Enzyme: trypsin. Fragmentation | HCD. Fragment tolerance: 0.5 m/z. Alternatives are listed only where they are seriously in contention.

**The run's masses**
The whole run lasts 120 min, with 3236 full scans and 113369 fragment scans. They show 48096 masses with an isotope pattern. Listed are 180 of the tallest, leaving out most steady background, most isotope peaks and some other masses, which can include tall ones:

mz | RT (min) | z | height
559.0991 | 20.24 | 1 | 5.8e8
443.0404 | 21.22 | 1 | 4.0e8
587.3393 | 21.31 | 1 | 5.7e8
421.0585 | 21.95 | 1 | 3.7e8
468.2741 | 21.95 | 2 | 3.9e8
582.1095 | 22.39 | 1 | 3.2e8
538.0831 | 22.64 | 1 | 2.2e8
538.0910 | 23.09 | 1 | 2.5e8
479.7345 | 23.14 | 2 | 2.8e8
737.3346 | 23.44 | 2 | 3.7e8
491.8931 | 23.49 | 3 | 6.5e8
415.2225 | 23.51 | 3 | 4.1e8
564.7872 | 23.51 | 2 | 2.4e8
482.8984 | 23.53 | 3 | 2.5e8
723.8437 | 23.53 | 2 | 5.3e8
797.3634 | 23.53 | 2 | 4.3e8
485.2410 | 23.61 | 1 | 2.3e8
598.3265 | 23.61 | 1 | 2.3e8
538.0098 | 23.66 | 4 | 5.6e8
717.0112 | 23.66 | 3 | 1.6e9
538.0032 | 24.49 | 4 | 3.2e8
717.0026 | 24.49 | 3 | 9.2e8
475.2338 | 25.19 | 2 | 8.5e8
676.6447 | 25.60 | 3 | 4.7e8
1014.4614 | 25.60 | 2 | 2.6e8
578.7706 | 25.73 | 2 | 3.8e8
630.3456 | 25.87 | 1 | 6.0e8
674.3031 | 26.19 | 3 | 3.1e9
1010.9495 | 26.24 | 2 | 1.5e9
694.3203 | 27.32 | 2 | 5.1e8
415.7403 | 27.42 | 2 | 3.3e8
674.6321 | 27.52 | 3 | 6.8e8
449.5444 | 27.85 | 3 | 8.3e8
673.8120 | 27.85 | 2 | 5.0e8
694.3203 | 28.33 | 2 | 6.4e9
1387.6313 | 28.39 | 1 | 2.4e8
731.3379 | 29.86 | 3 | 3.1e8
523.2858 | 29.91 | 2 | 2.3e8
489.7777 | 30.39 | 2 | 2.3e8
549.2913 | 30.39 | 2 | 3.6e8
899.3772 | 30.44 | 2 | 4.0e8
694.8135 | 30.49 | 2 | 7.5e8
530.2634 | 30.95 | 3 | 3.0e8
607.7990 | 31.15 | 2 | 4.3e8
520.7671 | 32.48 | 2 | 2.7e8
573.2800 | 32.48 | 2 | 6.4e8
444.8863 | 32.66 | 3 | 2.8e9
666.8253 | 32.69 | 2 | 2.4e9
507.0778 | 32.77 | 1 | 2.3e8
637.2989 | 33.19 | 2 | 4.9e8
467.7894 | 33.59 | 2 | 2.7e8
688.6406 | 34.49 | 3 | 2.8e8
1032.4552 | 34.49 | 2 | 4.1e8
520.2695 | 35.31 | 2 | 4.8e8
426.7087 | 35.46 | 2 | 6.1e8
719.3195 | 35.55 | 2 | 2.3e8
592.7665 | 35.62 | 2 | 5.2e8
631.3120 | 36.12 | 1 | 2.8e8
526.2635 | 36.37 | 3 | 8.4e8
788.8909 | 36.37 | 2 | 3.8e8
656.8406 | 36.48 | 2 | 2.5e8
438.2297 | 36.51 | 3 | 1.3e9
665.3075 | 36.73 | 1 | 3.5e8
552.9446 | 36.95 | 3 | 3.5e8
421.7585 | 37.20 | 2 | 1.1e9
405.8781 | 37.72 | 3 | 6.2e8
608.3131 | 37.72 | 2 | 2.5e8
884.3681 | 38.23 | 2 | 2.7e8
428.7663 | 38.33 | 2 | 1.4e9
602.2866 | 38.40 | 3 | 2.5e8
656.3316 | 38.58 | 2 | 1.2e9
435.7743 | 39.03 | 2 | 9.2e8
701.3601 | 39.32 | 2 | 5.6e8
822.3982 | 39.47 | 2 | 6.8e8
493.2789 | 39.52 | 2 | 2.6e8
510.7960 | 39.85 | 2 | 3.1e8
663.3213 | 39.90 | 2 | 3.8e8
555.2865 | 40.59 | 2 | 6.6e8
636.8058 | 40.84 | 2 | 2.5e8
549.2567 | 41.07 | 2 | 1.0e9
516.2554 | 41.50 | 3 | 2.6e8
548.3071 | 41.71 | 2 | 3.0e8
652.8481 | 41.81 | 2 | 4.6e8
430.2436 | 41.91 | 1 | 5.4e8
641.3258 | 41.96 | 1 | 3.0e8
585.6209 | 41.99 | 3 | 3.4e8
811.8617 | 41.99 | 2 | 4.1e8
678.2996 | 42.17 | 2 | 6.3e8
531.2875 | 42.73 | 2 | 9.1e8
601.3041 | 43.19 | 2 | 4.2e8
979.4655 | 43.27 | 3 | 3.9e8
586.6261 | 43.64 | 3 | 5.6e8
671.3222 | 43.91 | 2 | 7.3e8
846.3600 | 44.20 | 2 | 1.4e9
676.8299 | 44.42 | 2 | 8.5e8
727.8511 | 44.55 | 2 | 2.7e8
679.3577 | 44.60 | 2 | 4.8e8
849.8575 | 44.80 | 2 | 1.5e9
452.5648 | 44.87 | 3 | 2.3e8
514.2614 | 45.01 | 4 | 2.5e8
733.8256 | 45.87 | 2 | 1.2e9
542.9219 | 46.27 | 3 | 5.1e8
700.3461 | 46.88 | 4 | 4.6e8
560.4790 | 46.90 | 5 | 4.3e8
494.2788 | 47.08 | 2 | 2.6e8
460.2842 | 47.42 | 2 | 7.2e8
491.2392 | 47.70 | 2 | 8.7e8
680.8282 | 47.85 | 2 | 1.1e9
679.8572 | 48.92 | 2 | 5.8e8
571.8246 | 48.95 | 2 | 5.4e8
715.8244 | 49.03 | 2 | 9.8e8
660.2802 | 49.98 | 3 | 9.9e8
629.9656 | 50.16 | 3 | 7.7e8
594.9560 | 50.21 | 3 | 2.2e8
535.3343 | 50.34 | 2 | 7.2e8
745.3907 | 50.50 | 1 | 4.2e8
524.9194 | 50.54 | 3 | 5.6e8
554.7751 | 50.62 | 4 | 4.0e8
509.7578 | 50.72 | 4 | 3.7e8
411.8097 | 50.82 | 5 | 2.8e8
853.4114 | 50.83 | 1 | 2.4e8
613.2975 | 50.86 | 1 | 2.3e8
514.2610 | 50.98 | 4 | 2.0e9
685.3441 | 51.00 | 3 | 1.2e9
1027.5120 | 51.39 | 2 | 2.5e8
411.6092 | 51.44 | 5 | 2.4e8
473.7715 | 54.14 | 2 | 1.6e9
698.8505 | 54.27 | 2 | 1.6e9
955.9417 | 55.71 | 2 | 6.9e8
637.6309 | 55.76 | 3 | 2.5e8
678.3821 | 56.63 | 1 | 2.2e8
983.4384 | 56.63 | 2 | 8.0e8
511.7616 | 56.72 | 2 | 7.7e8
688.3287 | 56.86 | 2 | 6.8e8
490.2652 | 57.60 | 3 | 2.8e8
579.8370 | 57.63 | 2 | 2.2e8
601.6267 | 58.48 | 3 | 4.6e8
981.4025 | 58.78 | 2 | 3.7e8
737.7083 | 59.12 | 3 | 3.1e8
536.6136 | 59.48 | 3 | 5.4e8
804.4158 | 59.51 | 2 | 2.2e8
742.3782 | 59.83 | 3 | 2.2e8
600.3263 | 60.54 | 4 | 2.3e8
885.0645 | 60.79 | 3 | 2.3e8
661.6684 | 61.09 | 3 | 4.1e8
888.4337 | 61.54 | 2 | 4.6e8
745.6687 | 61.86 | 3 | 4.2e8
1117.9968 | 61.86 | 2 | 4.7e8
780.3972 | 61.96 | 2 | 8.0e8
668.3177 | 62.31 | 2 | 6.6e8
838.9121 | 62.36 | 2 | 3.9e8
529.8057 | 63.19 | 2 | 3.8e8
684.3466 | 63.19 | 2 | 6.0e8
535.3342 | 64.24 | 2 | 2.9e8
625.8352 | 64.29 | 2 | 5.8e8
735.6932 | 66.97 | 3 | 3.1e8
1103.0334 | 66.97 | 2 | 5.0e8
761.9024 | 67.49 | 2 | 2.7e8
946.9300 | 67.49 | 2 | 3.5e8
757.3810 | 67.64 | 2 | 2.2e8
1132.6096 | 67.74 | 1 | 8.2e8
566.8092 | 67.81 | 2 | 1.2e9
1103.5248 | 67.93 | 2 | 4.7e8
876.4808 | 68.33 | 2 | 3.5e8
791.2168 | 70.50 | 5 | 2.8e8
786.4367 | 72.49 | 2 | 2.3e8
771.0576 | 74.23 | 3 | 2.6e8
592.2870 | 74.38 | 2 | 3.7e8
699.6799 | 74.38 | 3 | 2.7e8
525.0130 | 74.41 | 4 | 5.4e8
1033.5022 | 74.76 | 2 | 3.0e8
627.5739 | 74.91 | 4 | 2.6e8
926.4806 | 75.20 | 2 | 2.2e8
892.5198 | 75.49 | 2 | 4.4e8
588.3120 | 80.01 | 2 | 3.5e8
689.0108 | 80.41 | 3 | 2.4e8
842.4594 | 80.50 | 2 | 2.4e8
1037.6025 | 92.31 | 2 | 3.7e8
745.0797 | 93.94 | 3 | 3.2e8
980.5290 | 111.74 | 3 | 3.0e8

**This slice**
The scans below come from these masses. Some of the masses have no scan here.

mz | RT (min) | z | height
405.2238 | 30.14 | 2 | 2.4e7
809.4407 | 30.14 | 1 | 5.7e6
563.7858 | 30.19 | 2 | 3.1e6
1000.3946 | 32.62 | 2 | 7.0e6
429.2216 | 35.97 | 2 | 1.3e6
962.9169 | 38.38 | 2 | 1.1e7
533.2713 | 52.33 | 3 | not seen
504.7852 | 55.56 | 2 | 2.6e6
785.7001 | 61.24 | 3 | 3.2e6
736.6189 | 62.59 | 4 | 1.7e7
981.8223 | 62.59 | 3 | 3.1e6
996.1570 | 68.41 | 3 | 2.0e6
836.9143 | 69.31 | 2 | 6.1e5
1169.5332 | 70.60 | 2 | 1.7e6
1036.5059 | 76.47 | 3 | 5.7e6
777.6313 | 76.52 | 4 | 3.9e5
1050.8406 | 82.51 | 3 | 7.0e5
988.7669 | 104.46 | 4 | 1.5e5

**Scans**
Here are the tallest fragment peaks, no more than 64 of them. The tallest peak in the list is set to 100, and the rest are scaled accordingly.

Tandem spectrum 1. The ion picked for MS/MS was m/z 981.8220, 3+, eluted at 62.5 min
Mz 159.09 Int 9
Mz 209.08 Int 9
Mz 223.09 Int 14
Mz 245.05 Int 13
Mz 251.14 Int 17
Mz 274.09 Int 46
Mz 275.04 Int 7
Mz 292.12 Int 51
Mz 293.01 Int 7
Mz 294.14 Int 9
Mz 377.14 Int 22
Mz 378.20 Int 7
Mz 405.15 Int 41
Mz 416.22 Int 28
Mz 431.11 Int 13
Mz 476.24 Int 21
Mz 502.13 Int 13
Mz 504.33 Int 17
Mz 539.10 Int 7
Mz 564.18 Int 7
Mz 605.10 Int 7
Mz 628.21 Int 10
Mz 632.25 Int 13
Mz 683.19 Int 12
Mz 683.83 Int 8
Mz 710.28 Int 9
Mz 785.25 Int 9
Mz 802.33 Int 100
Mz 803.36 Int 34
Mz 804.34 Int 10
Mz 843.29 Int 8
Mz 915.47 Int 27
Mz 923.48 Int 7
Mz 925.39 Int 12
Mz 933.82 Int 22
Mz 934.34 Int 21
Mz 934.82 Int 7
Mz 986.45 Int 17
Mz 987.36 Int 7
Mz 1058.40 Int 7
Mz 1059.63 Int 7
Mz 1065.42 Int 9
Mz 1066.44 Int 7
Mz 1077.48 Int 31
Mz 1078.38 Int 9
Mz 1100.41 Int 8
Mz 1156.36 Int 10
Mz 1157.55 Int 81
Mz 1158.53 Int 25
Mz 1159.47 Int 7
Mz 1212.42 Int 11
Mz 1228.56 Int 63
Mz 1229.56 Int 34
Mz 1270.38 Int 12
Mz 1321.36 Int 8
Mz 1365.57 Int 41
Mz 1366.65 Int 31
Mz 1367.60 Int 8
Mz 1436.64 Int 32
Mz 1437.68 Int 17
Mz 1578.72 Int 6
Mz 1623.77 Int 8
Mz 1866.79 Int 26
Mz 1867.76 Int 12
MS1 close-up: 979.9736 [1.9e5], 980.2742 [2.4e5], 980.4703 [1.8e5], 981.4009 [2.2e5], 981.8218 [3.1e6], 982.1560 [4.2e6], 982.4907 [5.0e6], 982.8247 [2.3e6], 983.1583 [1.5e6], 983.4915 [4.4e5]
Best match: GPHLVQSDGSVPFWAHAGNAIPSSDQIR
Confidence in the match: 0.99
Ions assigned: y7+ 802.33, y11+ 1157.55, y12+ 1228.56, b3+ 292.12, b3-H2O+ 274.09, y13+ 1365.57, b4+ 405.15, y7+ isotope 803.36, y12+ isotope 1229.56, y14+ 1436.64, b11+ 1077.48, y13+ isotope 1366.65, y3+ 416.22, y8+ 915.47, y17+ 1866.79, y11+ isotope 1158.53, y17++ 933.82, a4+ 377.14, a5+ 476.24, y9+ 986.45, b5+ 504.33, y14+ isotope 1437.68, b6+ 632.25, y13++ 683.19, y17+ isotope 1867.76, y24++ 1270.38, y17-NH3++ or y17-H2O++ 925.39, y22++ 1156.36, imm W 159.09, y14-NH3++ or y14-H2O++ 710.28, b11+ isotope 1078.38, y7-NH3+ 785.25, y3++ 209.08, y10+ 1100.41, y9+ isotope 987.36, b11++ 539.10, b15+ 1578.72

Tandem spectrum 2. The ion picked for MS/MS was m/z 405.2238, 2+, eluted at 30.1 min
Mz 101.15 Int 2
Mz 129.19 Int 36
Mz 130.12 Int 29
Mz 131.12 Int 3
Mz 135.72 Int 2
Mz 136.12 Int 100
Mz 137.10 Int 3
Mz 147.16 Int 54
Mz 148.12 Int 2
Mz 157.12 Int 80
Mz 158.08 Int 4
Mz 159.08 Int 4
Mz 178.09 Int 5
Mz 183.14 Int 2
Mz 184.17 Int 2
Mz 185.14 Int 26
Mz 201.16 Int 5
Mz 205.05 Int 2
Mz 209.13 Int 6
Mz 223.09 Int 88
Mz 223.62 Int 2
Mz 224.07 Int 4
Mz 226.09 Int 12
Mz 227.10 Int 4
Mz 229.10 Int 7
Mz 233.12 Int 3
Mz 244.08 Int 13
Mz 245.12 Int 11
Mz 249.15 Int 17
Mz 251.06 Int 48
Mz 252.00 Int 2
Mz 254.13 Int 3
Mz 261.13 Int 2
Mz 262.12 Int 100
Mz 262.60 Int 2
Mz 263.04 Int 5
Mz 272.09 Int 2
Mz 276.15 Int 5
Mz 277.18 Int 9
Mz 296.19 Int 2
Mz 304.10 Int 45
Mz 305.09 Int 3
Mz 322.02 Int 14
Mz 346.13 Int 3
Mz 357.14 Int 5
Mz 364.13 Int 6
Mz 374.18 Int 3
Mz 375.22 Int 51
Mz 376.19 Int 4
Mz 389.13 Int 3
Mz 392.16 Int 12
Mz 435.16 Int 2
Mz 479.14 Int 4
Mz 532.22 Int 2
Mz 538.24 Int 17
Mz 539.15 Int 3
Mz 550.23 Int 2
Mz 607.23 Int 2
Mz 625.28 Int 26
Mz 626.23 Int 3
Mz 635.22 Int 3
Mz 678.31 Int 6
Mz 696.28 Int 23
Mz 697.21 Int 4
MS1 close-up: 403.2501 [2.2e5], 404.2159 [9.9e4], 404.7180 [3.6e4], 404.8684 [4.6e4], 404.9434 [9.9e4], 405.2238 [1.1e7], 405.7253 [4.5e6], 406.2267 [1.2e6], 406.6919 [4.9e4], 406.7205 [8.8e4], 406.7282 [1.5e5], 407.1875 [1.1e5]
Best match: LASYLDK
Confidence in the match: 0.95
Ions assigned: imm Y 136.12, y2+ 262.12, a2+ 157.12, y1+ 147.16, y3+ 375.22, y5+ 625.28, b2+ 185.14, y6+ 696.28, y4+ 538.24, a3+ or y2-H2O+ 244.08, y6-H2O+ 678.31, y3+ isotope 376.19, y6+ isotope 697.21, b3-H2O+ 254.13, y5+ isotope 626.23, y4+ isotope 539.15, b3+ 272.09, b4+ 435.16, y5-H2O+ 607.23

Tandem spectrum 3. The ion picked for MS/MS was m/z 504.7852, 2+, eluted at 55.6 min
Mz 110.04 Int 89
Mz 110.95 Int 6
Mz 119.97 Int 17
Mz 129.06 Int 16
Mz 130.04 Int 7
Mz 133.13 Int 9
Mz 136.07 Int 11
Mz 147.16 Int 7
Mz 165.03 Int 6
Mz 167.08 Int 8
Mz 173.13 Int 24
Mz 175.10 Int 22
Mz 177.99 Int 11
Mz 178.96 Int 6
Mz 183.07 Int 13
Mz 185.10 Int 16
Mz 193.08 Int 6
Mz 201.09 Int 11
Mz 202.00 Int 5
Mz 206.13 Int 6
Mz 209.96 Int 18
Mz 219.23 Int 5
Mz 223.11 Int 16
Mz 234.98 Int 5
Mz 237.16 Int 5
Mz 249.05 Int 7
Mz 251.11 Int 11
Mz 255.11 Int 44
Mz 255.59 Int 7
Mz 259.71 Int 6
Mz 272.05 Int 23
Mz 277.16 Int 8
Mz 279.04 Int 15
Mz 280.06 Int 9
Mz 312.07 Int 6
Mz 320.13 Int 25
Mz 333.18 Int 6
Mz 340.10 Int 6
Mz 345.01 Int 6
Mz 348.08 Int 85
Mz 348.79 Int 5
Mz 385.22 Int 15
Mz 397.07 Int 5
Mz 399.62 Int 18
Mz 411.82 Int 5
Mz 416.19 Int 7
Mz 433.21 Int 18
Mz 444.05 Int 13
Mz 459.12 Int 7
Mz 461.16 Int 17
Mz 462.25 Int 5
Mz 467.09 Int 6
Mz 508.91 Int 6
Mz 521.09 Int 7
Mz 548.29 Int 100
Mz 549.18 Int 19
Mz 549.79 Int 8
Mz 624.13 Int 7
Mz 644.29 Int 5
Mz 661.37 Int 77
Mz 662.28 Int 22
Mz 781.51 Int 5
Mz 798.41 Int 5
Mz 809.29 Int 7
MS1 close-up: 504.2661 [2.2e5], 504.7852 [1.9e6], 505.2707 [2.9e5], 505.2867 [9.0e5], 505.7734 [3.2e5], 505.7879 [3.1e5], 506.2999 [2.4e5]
Best match: [Gln->pyro-Glu]-QVHLYLPR
Confidence in the match: 0.99
Ions assigned: y4+ 548.29, imm H 110.04, b3+ 348.08, y5+ 661.37, y2-NH3+ 255.11, a3+ 320.13, y2+ 272.05, y1+ 175.10, y5+ isotope 662.28, y4+ isotope 549.18, y6++ 399.62, a4+ 433.21, b4+ 461.16, y3+ 385.22, a2+ 183.07, imm Y 136.07, b2-H2O+ 193.08, y5-NH3+ 644.29, b4+ isotope 462.25, y6+ 798.41

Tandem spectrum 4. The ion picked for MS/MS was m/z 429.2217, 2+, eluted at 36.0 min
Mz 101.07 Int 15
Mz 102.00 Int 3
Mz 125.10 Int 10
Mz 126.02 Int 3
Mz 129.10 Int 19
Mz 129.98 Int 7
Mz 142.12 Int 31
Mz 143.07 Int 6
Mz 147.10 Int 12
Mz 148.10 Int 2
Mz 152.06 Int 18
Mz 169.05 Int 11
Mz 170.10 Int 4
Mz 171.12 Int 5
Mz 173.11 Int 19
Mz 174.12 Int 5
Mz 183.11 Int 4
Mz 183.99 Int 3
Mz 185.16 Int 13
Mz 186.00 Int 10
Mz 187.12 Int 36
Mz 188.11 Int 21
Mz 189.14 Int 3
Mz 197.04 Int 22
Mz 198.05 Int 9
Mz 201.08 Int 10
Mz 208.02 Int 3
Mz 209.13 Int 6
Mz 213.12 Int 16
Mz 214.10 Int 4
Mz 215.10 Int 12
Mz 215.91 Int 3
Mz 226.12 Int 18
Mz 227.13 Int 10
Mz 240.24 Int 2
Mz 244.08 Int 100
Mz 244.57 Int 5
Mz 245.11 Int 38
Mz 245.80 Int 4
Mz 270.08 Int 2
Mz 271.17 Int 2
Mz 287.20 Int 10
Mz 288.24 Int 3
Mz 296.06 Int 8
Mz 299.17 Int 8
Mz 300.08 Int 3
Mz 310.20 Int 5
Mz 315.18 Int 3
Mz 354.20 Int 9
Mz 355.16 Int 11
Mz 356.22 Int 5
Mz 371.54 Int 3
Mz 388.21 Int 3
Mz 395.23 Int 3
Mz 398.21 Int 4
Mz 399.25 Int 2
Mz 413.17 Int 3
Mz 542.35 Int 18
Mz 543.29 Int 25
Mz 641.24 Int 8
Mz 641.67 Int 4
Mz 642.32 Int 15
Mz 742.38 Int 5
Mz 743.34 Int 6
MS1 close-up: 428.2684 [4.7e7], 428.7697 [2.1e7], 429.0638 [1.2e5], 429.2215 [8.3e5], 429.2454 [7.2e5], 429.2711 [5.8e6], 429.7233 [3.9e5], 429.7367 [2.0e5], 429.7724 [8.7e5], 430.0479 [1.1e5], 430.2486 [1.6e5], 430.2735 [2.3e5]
Best match: ENAEVAPK
Confidence in the match: 0.95
Ions assigned: b2+ or y2+ 244.08, y5+ 543.29, y1-H2O+ 129.10, b2-H2O+ or y2-H2O+ 226.12, y1+ 147.10, a3+ 287.20

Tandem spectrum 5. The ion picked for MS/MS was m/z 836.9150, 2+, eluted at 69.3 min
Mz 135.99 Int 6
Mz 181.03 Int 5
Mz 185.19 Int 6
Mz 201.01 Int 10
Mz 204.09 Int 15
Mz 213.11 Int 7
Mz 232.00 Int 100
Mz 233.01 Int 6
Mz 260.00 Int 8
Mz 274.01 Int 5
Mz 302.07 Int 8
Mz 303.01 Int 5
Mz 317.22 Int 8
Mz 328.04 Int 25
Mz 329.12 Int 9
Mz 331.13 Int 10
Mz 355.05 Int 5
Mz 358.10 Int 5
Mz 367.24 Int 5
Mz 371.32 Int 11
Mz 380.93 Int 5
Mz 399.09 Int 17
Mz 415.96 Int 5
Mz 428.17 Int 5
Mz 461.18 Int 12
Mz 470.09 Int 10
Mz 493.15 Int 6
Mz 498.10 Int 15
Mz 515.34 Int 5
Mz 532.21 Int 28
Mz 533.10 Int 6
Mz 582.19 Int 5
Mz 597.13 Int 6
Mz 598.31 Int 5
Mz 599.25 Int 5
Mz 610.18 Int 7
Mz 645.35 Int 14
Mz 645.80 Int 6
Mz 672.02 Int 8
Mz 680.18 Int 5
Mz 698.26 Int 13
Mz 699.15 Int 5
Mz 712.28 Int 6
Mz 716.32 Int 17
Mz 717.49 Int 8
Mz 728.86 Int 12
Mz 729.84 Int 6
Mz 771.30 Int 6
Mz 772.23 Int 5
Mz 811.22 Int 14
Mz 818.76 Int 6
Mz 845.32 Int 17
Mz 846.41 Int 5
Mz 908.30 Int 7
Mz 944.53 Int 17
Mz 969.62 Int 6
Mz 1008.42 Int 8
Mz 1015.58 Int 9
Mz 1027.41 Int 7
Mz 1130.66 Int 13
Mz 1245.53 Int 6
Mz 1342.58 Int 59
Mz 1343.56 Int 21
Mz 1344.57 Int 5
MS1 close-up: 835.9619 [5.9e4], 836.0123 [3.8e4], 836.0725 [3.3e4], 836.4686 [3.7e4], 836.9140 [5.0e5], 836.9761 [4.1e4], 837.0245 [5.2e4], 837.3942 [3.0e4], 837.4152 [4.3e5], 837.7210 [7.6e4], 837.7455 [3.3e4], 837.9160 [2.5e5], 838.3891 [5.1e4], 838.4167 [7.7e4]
Best match: [Carbamyl]-GMVPDDAVEALAGSLGK
Confidence in the match: 0.85
Next best: another sequence or form, 0.15
Ions assigned: b2+ 232.00, y14+ 1342.58, y6+ 532.21, y14+ isotope 1343.56, y9+ 845.32, y8+ 716.32, y10+ 944.53, y2+ 204.09, y7+ 645.35, y8-H2O+ 698.26, y12+ 1130.66, y5+ 461.18, b3+ 331.13, y11+ 1015.58, y8+ isotope 717.49, y3+ 317.22, y14++ 672.02, y13+ 1245.53, y6+ isotope 533.10, b4+ 428.17, y8-H2O+ isotope 699.15, y9+ isotope 846.41

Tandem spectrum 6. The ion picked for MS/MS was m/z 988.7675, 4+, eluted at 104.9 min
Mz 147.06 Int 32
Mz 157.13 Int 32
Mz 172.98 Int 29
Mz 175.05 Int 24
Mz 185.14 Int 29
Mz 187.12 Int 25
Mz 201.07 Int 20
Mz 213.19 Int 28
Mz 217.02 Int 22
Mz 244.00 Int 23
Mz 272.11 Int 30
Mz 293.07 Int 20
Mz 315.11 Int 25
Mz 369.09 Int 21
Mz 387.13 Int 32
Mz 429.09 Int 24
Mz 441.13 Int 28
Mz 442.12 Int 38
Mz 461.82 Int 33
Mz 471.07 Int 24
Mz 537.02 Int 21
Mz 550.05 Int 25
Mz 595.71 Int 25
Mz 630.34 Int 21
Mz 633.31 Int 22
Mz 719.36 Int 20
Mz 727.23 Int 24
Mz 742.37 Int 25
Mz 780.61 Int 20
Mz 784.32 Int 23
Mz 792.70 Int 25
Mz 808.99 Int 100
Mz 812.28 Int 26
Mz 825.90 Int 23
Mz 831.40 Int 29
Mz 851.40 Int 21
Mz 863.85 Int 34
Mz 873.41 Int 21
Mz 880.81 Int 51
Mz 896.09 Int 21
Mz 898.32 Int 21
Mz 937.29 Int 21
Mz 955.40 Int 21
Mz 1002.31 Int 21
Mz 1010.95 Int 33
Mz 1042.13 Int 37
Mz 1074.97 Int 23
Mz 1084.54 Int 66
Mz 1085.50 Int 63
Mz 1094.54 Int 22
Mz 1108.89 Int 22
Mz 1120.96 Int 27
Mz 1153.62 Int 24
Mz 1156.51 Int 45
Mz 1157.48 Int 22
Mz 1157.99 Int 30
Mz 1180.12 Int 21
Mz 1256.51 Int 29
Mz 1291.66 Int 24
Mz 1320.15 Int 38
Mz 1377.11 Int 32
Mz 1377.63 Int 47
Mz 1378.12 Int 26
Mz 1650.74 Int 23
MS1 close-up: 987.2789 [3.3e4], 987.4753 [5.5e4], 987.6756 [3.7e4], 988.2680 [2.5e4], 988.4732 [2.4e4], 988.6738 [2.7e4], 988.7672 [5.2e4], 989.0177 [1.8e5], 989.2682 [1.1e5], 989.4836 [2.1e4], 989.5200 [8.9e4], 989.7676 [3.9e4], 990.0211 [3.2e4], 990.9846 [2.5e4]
Best match: no reliable match

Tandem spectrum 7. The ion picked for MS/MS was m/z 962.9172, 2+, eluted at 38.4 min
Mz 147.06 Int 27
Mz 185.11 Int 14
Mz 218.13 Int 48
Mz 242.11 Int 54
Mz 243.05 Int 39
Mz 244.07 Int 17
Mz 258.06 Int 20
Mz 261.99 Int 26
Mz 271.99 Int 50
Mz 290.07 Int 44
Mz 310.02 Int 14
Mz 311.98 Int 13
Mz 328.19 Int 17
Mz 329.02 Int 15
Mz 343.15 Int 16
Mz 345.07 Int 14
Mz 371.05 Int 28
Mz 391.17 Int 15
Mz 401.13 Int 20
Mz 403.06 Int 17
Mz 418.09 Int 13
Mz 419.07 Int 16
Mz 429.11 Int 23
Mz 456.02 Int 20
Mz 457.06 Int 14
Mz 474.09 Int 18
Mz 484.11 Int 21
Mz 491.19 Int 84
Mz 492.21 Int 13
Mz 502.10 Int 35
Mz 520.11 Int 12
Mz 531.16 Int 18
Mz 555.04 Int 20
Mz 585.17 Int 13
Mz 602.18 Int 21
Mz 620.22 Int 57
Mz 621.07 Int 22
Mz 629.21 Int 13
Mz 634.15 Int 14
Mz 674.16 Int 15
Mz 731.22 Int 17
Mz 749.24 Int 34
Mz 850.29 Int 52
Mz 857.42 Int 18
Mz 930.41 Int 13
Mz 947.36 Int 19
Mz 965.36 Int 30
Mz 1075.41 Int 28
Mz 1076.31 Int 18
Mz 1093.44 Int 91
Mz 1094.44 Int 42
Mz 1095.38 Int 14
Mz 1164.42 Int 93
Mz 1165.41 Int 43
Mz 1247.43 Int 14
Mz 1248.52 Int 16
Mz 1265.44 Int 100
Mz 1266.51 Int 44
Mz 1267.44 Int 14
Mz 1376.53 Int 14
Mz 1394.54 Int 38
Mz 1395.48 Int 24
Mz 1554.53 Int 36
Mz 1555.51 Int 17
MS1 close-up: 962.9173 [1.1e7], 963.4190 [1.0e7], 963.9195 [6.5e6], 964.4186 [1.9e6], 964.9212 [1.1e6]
Best match: GAIEC[Carbamidomethyl]ETAENTEEC[Carbamidomethyl]IAK
Confidence in the match: 0.99
Ions assigned: y11+ 1265.44, y10+ 1164.42, y9+ 1093.44, y4+ 491.19, y5+ 620.22, b3+ 242.11, y7+ 850.29, y2+ 218.13, y11+ isotope 1266.51, y10+ isotope 1165.41, y9+ isotope 1094.44, y12+ 1394.54, y13+ 1554.53, y6+ 749.24, b4+ 371.05, b10+ or y9-H2O+ 1075.41, y1+ 147.06, y12+ isotope 1395.48, y5+ isotope 621.07, y5-H2O+ 602.18, y8-NH3+ 947.36, b5+ 531.16, y6-H2O+ 731.22, y13+ isotope 1555.51, y11-NH3+ 1248.52, a4+ 343.15, y11-H2O+ 1247.43, y12-H2O+ 1376.53, y4+ isotope 492.21

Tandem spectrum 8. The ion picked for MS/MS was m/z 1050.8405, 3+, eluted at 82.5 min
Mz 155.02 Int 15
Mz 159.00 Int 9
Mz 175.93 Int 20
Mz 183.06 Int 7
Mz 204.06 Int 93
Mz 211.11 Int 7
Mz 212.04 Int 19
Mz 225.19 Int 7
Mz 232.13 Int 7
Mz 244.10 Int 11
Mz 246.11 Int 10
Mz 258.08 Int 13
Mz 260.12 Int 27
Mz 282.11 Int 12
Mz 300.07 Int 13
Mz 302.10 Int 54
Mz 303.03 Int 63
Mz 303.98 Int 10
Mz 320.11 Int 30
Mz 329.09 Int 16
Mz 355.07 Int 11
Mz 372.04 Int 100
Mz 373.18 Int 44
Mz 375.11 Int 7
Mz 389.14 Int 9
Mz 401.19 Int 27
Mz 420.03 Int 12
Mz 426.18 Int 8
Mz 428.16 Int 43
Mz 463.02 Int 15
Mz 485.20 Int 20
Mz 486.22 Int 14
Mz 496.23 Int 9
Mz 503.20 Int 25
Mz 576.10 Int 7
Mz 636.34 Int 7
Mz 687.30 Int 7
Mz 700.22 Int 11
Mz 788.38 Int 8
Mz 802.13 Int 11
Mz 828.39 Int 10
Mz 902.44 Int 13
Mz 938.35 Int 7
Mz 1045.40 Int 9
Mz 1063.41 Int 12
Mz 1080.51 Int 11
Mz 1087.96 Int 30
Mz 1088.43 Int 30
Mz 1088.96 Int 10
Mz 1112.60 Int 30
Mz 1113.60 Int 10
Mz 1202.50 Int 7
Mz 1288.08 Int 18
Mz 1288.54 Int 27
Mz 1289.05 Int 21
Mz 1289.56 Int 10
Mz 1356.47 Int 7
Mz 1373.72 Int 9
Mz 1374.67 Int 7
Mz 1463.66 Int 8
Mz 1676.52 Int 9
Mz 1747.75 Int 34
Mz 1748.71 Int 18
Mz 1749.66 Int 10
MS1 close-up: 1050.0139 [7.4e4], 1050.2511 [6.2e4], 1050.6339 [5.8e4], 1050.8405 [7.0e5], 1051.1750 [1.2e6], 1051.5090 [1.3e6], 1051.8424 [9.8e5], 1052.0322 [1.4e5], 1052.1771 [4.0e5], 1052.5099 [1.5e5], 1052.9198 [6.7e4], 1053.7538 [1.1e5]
Best match: [Carbamyl]-C[Carbamidomethyl]VC[Carbamidomethyl]LPGFVPSDKPNYC[Carbamidomethyl]TPLNTALNLEK
Confidence in the match: 0.90
Ions assigned: y3-NH3+ 372.04, b1+ 204.06, b2+ 303.03, y15+ 1747.75, y19++ 1088.43, y10+ 1112.60, y23++ 1288.54, y4+ 503.20, a1+ 175.93, y4-H2O+ 485.20, y15+ isotope 1748.71, b3+ 463.02, y8+ 902.44, y2-H2O+ 258.08, y10+ isotope 1113.60, y12+ 1373.72, y3+ 389.14, y7+ 788.38, y16++ 938.35, y12+ isotope 1374.67, y6+ 687.30, b3++ 232.13, b4+ 576.10, y12-NH3+ 1356.47

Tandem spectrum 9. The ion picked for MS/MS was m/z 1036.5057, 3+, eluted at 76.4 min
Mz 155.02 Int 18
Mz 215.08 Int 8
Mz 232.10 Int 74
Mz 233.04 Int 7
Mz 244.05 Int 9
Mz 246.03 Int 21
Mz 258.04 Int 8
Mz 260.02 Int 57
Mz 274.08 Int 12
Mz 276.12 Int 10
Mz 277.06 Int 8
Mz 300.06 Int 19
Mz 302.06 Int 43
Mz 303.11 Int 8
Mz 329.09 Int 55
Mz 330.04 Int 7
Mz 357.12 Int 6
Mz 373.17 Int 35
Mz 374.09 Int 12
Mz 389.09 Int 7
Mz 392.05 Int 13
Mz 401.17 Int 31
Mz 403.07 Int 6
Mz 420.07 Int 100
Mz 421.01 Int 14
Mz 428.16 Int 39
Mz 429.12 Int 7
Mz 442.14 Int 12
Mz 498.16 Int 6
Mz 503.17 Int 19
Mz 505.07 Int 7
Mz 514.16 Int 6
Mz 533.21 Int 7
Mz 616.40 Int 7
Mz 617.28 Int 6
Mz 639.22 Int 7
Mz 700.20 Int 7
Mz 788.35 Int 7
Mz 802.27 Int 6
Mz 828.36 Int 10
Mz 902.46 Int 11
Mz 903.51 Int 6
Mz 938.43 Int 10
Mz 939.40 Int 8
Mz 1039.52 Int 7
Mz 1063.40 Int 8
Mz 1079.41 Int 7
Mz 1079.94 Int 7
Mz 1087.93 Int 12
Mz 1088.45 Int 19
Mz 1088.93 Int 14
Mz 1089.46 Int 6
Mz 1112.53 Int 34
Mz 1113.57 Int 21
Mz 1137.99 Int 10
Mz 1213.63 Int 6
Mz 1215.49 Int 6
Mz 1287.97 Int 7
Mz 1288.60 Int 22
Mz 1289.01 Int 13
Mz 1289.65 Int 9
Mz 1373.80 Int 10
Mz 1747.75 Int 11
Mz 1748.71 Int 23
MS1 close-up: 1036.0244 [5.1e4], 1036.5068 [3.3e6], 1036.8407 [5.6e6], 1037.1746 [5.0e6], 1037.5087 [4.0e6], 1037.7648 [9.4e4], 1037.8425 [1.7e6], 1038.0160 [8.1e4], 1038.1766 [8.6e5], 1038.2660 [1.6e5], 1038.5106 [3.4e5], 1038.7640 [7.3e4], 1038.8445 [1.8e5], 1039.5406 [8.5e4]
Against scan 8, this peptide measures about 43.00 Da lighter. Recurring here: that scan's y7+, y8+, y10+, y12+, y15+, y16++, y19++ and y23++. Shifted by that mass: scan 8's b2+ to 260.02, b3+ to 420.07, b4+ to 533.21.
Best match: C[Carbamidomethyl]VC[Carbamidomethyl]LPGFVPSDKPNYC[Carbamidomethyl]TPLNTALNLEK
Confidence in the match: 0.99
Ions assigned: b3+ 420.07, a2+ 232.10, b2+ 260.02, y10+ 1112.53, y23++ 1288.60, y10+ isotope 1113.57, y19++ 1088.45, y4+ 503.17, b3+ isotope 421.01, a3+ 392.05, y8+ 902.46, y15+ 1747.75, y12+ 1373.80, y20++ 1137.99, y2+ 276.12, y16++ 938.43, y2-H2O+ 258.04, y5+ 616.40, y7+ 788.35, y3+ 389.09, b4+ 533.21, a4+ 505.07, y18++ 1039.52, y11+ 1213.63, y8+ isotope 903.51

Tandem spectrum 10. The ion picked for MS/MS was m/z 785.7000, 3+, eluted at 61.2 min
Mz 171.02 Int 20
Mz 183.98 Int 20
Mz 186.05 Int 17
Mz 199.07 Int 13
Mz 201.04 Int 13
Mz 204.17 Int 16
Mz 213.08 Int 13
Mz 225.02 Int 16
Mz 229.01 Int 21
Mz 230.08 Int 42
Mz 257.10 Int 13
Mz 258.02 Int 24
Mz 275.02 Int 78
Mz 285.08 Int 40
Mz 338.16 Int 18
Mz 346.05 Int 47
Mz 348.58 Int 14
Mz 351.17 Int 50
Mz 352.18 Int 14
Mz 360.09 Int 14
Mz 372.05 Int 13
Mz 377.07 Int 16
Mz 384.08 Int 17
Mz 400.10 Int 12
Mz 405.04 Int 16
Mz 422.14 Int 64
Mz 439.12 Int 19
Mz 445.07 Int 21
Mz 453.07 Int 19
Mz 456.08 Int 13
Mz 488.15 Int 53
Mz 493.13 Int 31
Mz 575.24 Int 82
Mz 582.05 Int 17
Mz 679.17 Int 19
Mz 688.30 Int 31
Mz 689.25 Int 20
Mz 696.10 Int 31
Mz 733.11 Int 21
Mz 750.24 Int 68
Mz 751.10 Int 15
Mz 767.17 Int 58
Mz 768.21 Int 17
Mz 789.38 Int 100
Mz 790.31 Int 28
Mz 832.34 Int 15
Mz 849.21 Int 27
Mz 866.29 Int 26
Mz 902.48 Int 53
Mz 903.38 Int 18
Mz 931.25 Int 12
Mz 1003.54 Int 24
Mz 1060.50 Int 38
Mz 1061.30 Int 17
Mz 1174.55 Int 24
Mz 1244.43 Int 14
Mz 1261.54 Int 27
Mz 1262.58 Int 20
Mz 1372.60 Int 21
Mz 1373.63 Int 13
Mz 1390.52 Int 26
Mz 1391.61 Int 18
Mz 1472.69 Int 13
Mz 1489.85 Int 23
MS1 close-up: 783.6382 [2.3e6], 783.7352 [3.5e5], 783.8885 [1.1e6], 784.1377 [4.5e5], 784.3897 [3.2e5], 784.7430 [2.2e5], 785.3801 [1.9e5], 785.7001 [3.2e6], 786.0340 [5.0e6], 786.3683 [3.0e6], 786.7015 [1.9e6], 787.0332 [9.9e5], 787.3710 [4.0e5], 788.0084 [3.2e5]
Best match: C[Carbamidomethyl]NFC[Carbamidomethyl]NAVVESNGTLTLSHFGK
Confidence in the match: 0.99
Ions assigned: y7+ 789.38, y5+ 575.24, b2+ 275.02, b3+ 422.14, b6+ 767.17, y8+ 902.48, y4+ 488.15, y3+ 351.17, y10+ 1060.50, b5+ or y13++ 696.10, y6+ 688.30, y7+ isotope 790.31, y12+ 1261.54, b7-NH3+ 849.21, y13+ 1390.52, b7+ 866.29, y9+ 1003.54, y11+ 1174.55, b2-NH3+ 258.02, y14+ 1489.85, y13-H2O+ 1372.60, y12+ isotope 1262.58, b5-NH3+ 679.17, y8+ isotope 903.38, y13+ isotope 1391.61, b6+ isotope 768.21, y2-H2O+ 186.05, b6++ 384.08, b4+ 582.05, y10+ isotope 1061.30, y2+ 204.17, b3-NH3+ 405.04, y3+ isotope 352.18, b2-H2O+ 257.10, y14-NH3+ 1472.69, y13-H2O+ isotope 1373.63

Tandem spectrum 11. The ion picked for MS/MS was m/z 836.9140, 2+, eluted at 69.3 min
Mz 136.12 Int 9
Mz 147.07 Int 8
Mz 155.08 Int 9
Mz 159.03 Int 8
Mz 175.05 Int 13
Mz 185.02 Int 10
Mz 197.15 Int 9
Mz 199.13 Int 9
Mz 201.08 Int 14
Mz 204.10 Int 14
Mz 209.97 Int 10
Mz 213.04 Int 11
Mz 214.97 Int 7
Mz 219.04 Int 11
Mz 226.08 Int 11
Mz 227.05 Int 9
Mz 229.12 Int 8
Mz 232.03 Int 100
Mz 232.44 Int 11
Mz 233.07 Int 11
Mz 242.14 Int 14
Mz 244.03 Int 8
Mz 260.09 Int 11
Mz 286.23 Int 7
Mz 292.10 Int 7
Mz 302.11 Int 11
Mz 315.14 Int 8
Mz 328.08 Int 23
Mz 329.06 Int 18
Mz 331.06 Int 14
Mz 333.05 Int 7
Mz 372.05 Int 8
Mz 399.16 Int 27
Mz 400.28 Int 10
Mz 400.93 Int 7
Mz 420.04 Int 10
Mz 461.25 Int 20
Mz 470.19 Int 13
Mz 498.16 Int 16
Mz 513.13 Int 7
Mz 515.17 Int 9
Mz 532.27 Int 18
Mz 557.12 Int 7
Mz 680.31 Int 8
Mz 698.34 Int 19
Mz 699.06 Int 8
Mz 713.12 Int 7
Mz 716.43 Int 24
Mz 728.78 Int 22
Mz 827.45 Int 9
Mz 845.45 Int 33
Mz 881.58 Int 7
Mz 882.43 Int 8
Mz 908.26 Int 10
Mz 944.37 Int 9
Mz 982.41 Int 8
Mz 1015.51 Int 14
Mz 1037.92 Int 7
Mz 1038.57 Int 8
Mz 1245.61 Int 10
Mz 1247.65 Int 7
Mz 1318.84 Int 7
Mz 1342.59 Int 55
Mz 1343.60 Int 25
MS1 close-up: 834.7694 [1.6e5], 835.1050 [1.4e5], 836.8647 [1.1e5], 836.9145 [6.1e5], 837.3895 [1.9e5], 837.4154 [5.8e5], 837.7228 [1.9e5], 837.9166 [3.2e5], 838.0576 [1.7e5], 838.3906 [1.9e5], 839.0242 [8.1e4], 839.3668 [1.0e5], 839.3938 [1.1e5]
Same precursor as scan 5 and at about the same time. Recurring here: scan 5's y5+, y6+, y8+, y9+, y10+, y11+, y13+ and y14+.
Best match: [Carbamyl]-GMVPDDAVEALAGSLGK
Confidence in the match: 0.85
Next best: another sequence or form, 0.15
Ions assigned: b2+ 232.03, y14+ 1342.59, y9+ 845.45, y14+ isotope 1343.60, y8+ 716.43, y5+ 461.25, y8-H2O+ 698.34, y6+ 532.27, b3+ 331.06, y11+ 1015.51, y2+ 204.10, y13+ 1245.61, y10+ 944.37, y9-H2O+ 827.45, a5+ 515.17, y1+ 147.07, b2-NH3+ 214.97

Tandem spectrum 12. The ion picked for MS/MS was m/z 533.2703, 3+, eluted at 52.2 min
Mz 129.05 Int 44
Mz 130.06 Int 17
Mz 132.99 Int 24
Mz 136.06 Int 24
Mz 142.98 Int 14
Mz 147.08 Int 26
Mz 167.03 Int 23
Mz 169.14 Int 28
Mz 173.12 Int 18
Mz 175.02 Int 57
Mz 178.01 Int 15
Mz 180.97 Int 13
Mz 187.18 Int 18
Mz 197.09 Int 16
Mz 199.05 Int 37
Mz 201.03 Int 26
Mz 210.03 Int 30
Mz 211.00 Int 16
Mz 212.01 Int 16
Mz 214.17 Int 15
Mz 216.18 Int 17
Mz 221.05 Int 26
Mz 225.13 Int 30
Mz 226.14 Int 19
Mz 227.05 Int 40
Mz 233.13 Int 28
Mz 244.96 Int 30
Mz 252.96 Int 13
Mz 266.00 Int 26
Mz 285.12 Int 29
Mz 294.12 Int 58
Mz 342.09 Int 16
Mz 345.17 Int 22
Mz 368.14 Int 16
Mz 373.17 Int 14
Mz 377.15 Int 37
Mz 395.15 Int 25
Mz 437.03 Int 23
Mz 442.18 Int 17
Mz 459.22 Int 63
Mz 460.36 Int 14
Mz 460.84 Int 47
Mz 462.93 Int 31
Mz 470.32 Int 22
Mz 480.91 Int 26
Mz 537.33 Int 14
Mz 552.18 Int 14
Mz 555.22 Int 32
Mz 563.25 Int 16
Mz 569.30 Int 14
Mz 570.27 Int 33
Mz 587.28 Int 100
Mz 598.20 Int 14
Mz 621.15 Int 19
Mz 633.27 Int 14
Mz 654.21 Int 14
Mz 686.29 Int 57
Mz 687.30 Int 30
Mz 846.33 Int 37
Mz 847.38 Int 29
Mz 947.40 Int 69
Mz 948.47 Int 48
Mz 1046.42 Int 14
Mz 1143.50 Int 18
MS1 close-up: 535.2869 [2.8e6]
Best match: EDIPPVTC[Carbamidomethyl]VQNGLR
Confidence in the match: 0.99
Ions assigned: y5+ 587.28, y8+ 947.40, y4+ 459.22, y5++ 294.12, y6+ 686.29, y1+ 175.02, y8+ isotope 948.47, b7++ 377.15, y7+ 846.33, b10++ 570.27, b2+ 244.96, y6+ isotope 687.30, b4-H2O+ 437.03, y3+ 345.17, y3++ 173.12, y10+ 1143.50, y4-NH3+ 442.18, y10-H2O++ 563.25, b5+ 552.18, y5-H2O+ 569.30, b6-H2O+ 633.27, y4+ isotope 460.36, y9+ 1046.42

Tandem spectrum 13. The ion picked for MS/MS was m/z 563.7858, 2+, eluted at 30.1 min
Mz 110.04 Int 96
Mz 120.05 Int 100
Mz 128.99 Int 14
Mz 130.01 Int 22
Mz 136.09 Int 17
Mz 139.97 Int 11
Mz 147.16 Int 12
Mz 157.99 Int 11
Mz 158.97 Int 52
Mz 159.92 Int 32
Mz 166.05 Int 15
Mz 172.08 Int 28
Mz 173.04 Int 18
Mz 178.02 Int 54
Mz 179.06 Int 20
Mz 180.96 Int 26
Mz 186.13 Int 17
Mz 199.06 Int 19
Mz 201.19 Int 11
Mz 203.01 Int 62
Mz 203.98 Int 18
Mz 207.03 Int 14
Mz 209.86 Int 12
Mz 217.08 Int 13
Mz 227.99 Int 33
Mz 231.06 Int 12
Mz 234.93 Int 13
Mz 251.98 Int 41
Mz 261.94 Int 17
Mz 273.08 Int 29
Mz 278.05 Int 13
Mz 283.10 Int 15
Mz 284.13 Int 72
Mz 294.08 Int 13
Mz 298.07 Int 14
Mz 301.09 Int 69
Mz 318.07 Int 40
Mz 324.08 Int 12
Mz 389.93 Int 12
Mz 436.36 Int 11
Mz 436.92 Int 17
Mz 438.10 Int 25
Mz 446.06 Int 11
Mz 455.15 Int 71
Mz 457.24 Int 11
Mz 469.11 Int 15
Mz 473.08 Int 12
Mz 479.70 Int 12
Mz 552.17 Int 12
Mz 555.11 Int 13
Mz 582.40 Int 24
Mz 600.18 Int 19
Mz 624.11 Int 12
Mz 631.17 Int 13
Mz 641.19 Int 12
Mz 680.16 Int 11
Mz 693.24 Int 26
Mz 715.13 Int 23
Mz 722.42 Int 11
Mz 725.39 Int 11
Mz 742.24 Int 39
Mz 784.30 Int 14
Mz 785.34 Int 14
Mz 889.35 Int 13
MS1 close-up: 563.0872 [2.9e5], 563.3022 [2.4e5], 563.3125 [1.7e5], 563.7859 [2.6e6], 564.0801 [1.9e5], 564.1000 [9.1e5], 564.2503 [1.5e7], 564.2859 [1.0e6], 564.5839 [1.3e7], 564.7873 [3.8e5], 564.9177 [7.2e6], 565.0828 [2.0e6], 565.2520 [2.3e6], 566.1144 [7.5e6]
Best match: no confident match

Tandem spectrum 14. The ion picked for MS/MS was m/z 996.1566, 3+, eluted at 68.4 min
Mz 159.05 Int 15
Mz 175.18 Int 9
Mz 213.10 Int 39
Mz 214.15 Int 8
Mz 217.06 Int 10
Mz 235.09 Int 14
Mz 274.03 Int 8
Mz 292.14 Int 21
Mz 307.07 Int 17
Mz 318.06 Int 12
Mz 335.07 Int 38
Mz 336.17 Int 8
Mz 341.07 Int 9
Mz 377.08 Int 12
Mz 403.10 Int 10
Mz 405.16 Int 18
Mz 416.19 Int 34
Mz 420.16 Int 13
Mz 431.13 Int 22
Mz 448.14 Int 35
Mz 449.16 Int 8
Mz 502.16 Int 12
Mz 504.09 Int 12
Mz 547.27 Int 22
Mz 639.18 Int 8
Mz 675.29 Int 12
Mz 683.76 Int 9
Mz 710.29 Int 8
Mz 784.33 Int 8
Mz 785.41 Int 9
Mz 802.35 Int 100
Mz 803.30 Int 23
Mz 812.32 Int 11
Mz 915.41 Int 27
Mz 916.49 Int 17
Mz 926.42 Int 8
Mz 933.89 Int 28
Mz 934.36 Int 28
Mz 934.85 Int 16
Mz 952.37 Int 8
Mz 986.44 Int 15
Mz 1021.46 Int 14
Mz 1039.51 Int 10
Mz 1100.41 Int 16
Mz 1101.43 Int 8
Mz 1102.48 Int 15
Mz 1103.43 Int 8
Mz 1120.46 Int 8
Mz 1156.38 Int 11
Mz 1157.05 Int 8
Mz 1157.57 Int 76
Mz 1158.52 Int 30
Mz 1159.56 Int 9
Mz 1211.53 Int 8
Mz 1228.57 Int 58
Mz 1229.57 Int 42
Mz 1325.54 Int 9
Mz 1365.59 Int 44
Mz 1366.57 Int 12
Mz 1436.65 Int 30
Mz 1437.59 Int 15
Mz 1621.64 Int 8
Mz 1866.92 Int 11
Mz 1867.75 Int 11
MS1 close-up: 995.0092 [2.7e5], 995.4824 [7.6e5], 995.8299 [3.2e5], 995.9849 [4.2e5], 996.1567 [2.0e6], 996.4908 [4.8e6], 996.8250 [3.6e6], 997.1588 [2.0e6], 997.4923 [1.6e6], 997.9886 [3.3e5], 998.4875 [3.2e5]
Compared with scan 1, this peptide measures about 43.00 Da heavier. The peaks in common include that scan's y10+, y11+, y12+, y13+, y14+, y17+, y17++ and y22++. Moved by the same mass: scan 1's b3+ to 335.07, b4+ to 448.14, b5+ to 547.27, b6+ to 675.29, b11+ to 1120.46.
Best match: [Carbamyl]-GPHLVQSDGSVPFWAHAGNAIPSSDQIR
Confidence in the match: 0.75
Next best: another sequence or form, 0.25
Ions assigned: y7+ 802.35, y11+ 1157.57, y12+ 1228.57, y13+ 1365.59, y12+ isotope 1229.57, b3+ 335.07, b4+ 448.14, y3+ 416.19, y14+ 1436.65, y11+ isotope 1158.52, b9+ 934.36, y17++ 933.89, y8+ 915.41, y7+ isotope 803.30, b5+ 547.27, y8+ isotope 916.49, a3+ 307.07, y10+ 1100.41, y9+ 986.44, imm W 159.05, b11-H2O+ 1102.48, y14+ isotope 1437.59, b10+ 1021.46, a4+ 420.16, y13+ isotope 1366.57, b3-NH3+ 318.06, b6+ 675.29, y17+ 1866.92, y15++ 812.32, y17+ isotope 1867.75, y22++ 1156.38, y13++ 683.76, y1+ 175.18, y14-NH3++ or y14-H2O++ 710.29, y12-NH3+ or y23-H2O++ 1211.53, b11+ 1120.46, b4+ isotope 449.16, b5++ 274.03, y10+ isotope 1101.43, b15+ 1621.64, y7-H2O+ 784.33

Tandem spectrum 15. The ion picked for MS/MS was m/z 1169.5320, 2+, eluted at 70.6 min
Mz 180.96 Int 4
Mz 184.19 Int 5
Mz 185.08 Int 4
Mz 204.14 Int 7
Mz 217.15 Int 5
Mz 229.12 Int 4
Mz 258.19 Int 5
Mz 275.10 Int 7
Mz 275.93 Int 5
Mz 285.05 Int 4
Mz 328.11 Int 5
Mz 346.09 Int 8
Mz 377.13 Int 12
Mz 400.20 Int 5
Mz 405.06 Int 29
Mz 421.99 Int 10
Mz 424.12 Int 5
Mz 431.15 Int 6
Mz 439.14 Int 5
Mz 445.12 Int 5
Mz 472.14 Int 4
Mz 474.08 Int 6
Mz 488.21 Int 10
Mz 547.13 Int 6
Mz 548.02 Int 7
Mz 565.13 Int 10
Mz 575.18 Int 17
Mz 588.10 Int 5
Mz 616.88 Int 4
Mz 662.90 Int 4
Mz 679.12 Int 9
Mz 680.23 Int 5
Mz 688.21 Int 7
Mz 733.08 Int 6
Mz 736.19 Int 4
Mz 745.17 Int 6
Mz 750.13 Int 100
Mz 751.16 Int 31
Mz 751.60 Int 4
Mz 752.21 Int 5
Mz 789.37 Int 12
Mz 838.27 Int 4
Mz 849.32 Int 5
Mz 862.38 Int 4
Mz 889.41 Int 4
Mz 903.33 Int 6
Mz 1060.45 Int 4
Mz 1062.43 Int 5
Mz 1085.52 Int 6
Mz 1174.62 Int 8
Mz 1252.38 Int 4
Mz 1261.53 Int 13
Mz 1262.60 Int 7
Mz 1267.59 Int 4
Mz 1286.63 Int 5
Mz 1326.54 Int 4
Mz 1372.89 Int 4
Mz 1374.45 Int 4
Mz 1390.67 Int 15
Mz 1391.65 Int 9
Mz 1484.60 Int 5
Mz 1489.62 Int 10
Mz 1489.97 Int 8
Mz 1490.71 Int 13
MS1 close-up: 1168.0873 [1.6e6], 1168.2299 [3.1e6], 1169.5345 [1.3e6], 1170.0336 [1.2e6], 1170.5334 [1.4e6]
Compared with scan 10, the neutral mass is about 17.03 Da lighter. Recurring here: that scan's y4+, y5+, y6+, y7+, y11+, y12+, y13+ and y14+. Shifted by that mass: that scan's b2+ to 258.19, b3+ to 405.06, b4+ to 565.13, b6+ to 750.13, b7+ to 849.32.
Best match: C[Pyro-carbamidomethyl]NFC[Carbamidomethyl]NAVVESNGTLTLSHFGK
Confidence in the match: 0.75
Next best: another sequence or form, 0.25
Ions assigned: b6+ 750.13, b6+ isotope 751.16, b3+ 405.06, y5+ 575.18, y13+ 1390.67, y12+ 1261.53, a3+ 377.13, y7+ 789.37, b4+ 565.13, y14+ 1489.62, y4+ 488.21, b5+ 679.12, y13+ isotope 1391.65, y11+ 1174.62, y2+ 204.14, b4-NH3+ 548.02, y6+ 688.21, y12+ isotope 1262.60, b6-NH3+ 733.08, b4-H2O+ 547.13, b2+ 258.19, b5+ isotope 680.23, b7+ 849.32

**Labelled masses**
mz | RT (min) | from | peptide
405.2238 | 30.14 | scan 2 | LASYLDK
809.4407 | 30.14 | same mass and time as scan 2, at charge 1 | LASYLDK
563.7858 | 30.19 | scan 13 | unlabelled
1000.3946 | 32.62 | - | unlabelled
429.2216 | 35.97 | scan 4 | ENAEVAPK
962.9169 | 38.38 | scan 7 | GAIEC[Carbamidomethyl]ETAENTEEC[Carbamidomethyl]IAK
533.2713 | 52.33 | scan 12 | EDIPPVTC[Carbamidomethyl]VQNGLR
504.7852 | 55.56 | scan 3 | [Gln->pyro-Glu]-QVHLYLPR
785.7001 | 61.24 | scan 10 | C[Carbamidomethyl]NFC[Carbamidomethyl]NAVVESNGTLTLSHFGK
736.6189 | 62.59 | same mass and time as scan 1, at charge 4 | GPHLVQSDGSVPFWAHAGNAIPSSDQIR
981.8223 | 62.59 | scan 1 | GPHLVQSDGSVPFWAHAGNAIPSSDQIR
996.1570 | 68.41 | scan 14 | [Carbamyl]-GPHLVQSDGSVPFWAHAGNAIPSSDQIR (uncertain)
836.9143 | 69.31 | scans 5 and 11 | [Carbamyl]-GMVPDDAVEALAGSLGK
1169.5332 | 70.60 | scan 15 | C[Pyro-carbamidomethyl]NFC[Carbamidomethyl]NAVVESNGTLTLSHFGK (uncertain)
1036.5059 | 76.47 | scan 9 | C[Carbamidomethyl]VC[Carbamidomethyl]LPGFVPSDKPNYC[Carbamidomethyl]TPLNTALNLEK
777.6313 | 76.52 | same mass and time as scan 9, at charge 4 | C[Carbamidomethyl]VC[Carbamidomethyl]LPGFVPSDKPNYC[Carbamidomethyl]TPLNTALNLEK
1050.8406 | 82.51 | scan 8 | [Carbamyl]-C[Carbamidomethyl]VC[Carbamidomethyl]LPGFVPSDKPNYC[Carbamidomethyl]TPLNTALNLEK
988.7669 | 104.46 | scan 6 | unlabelled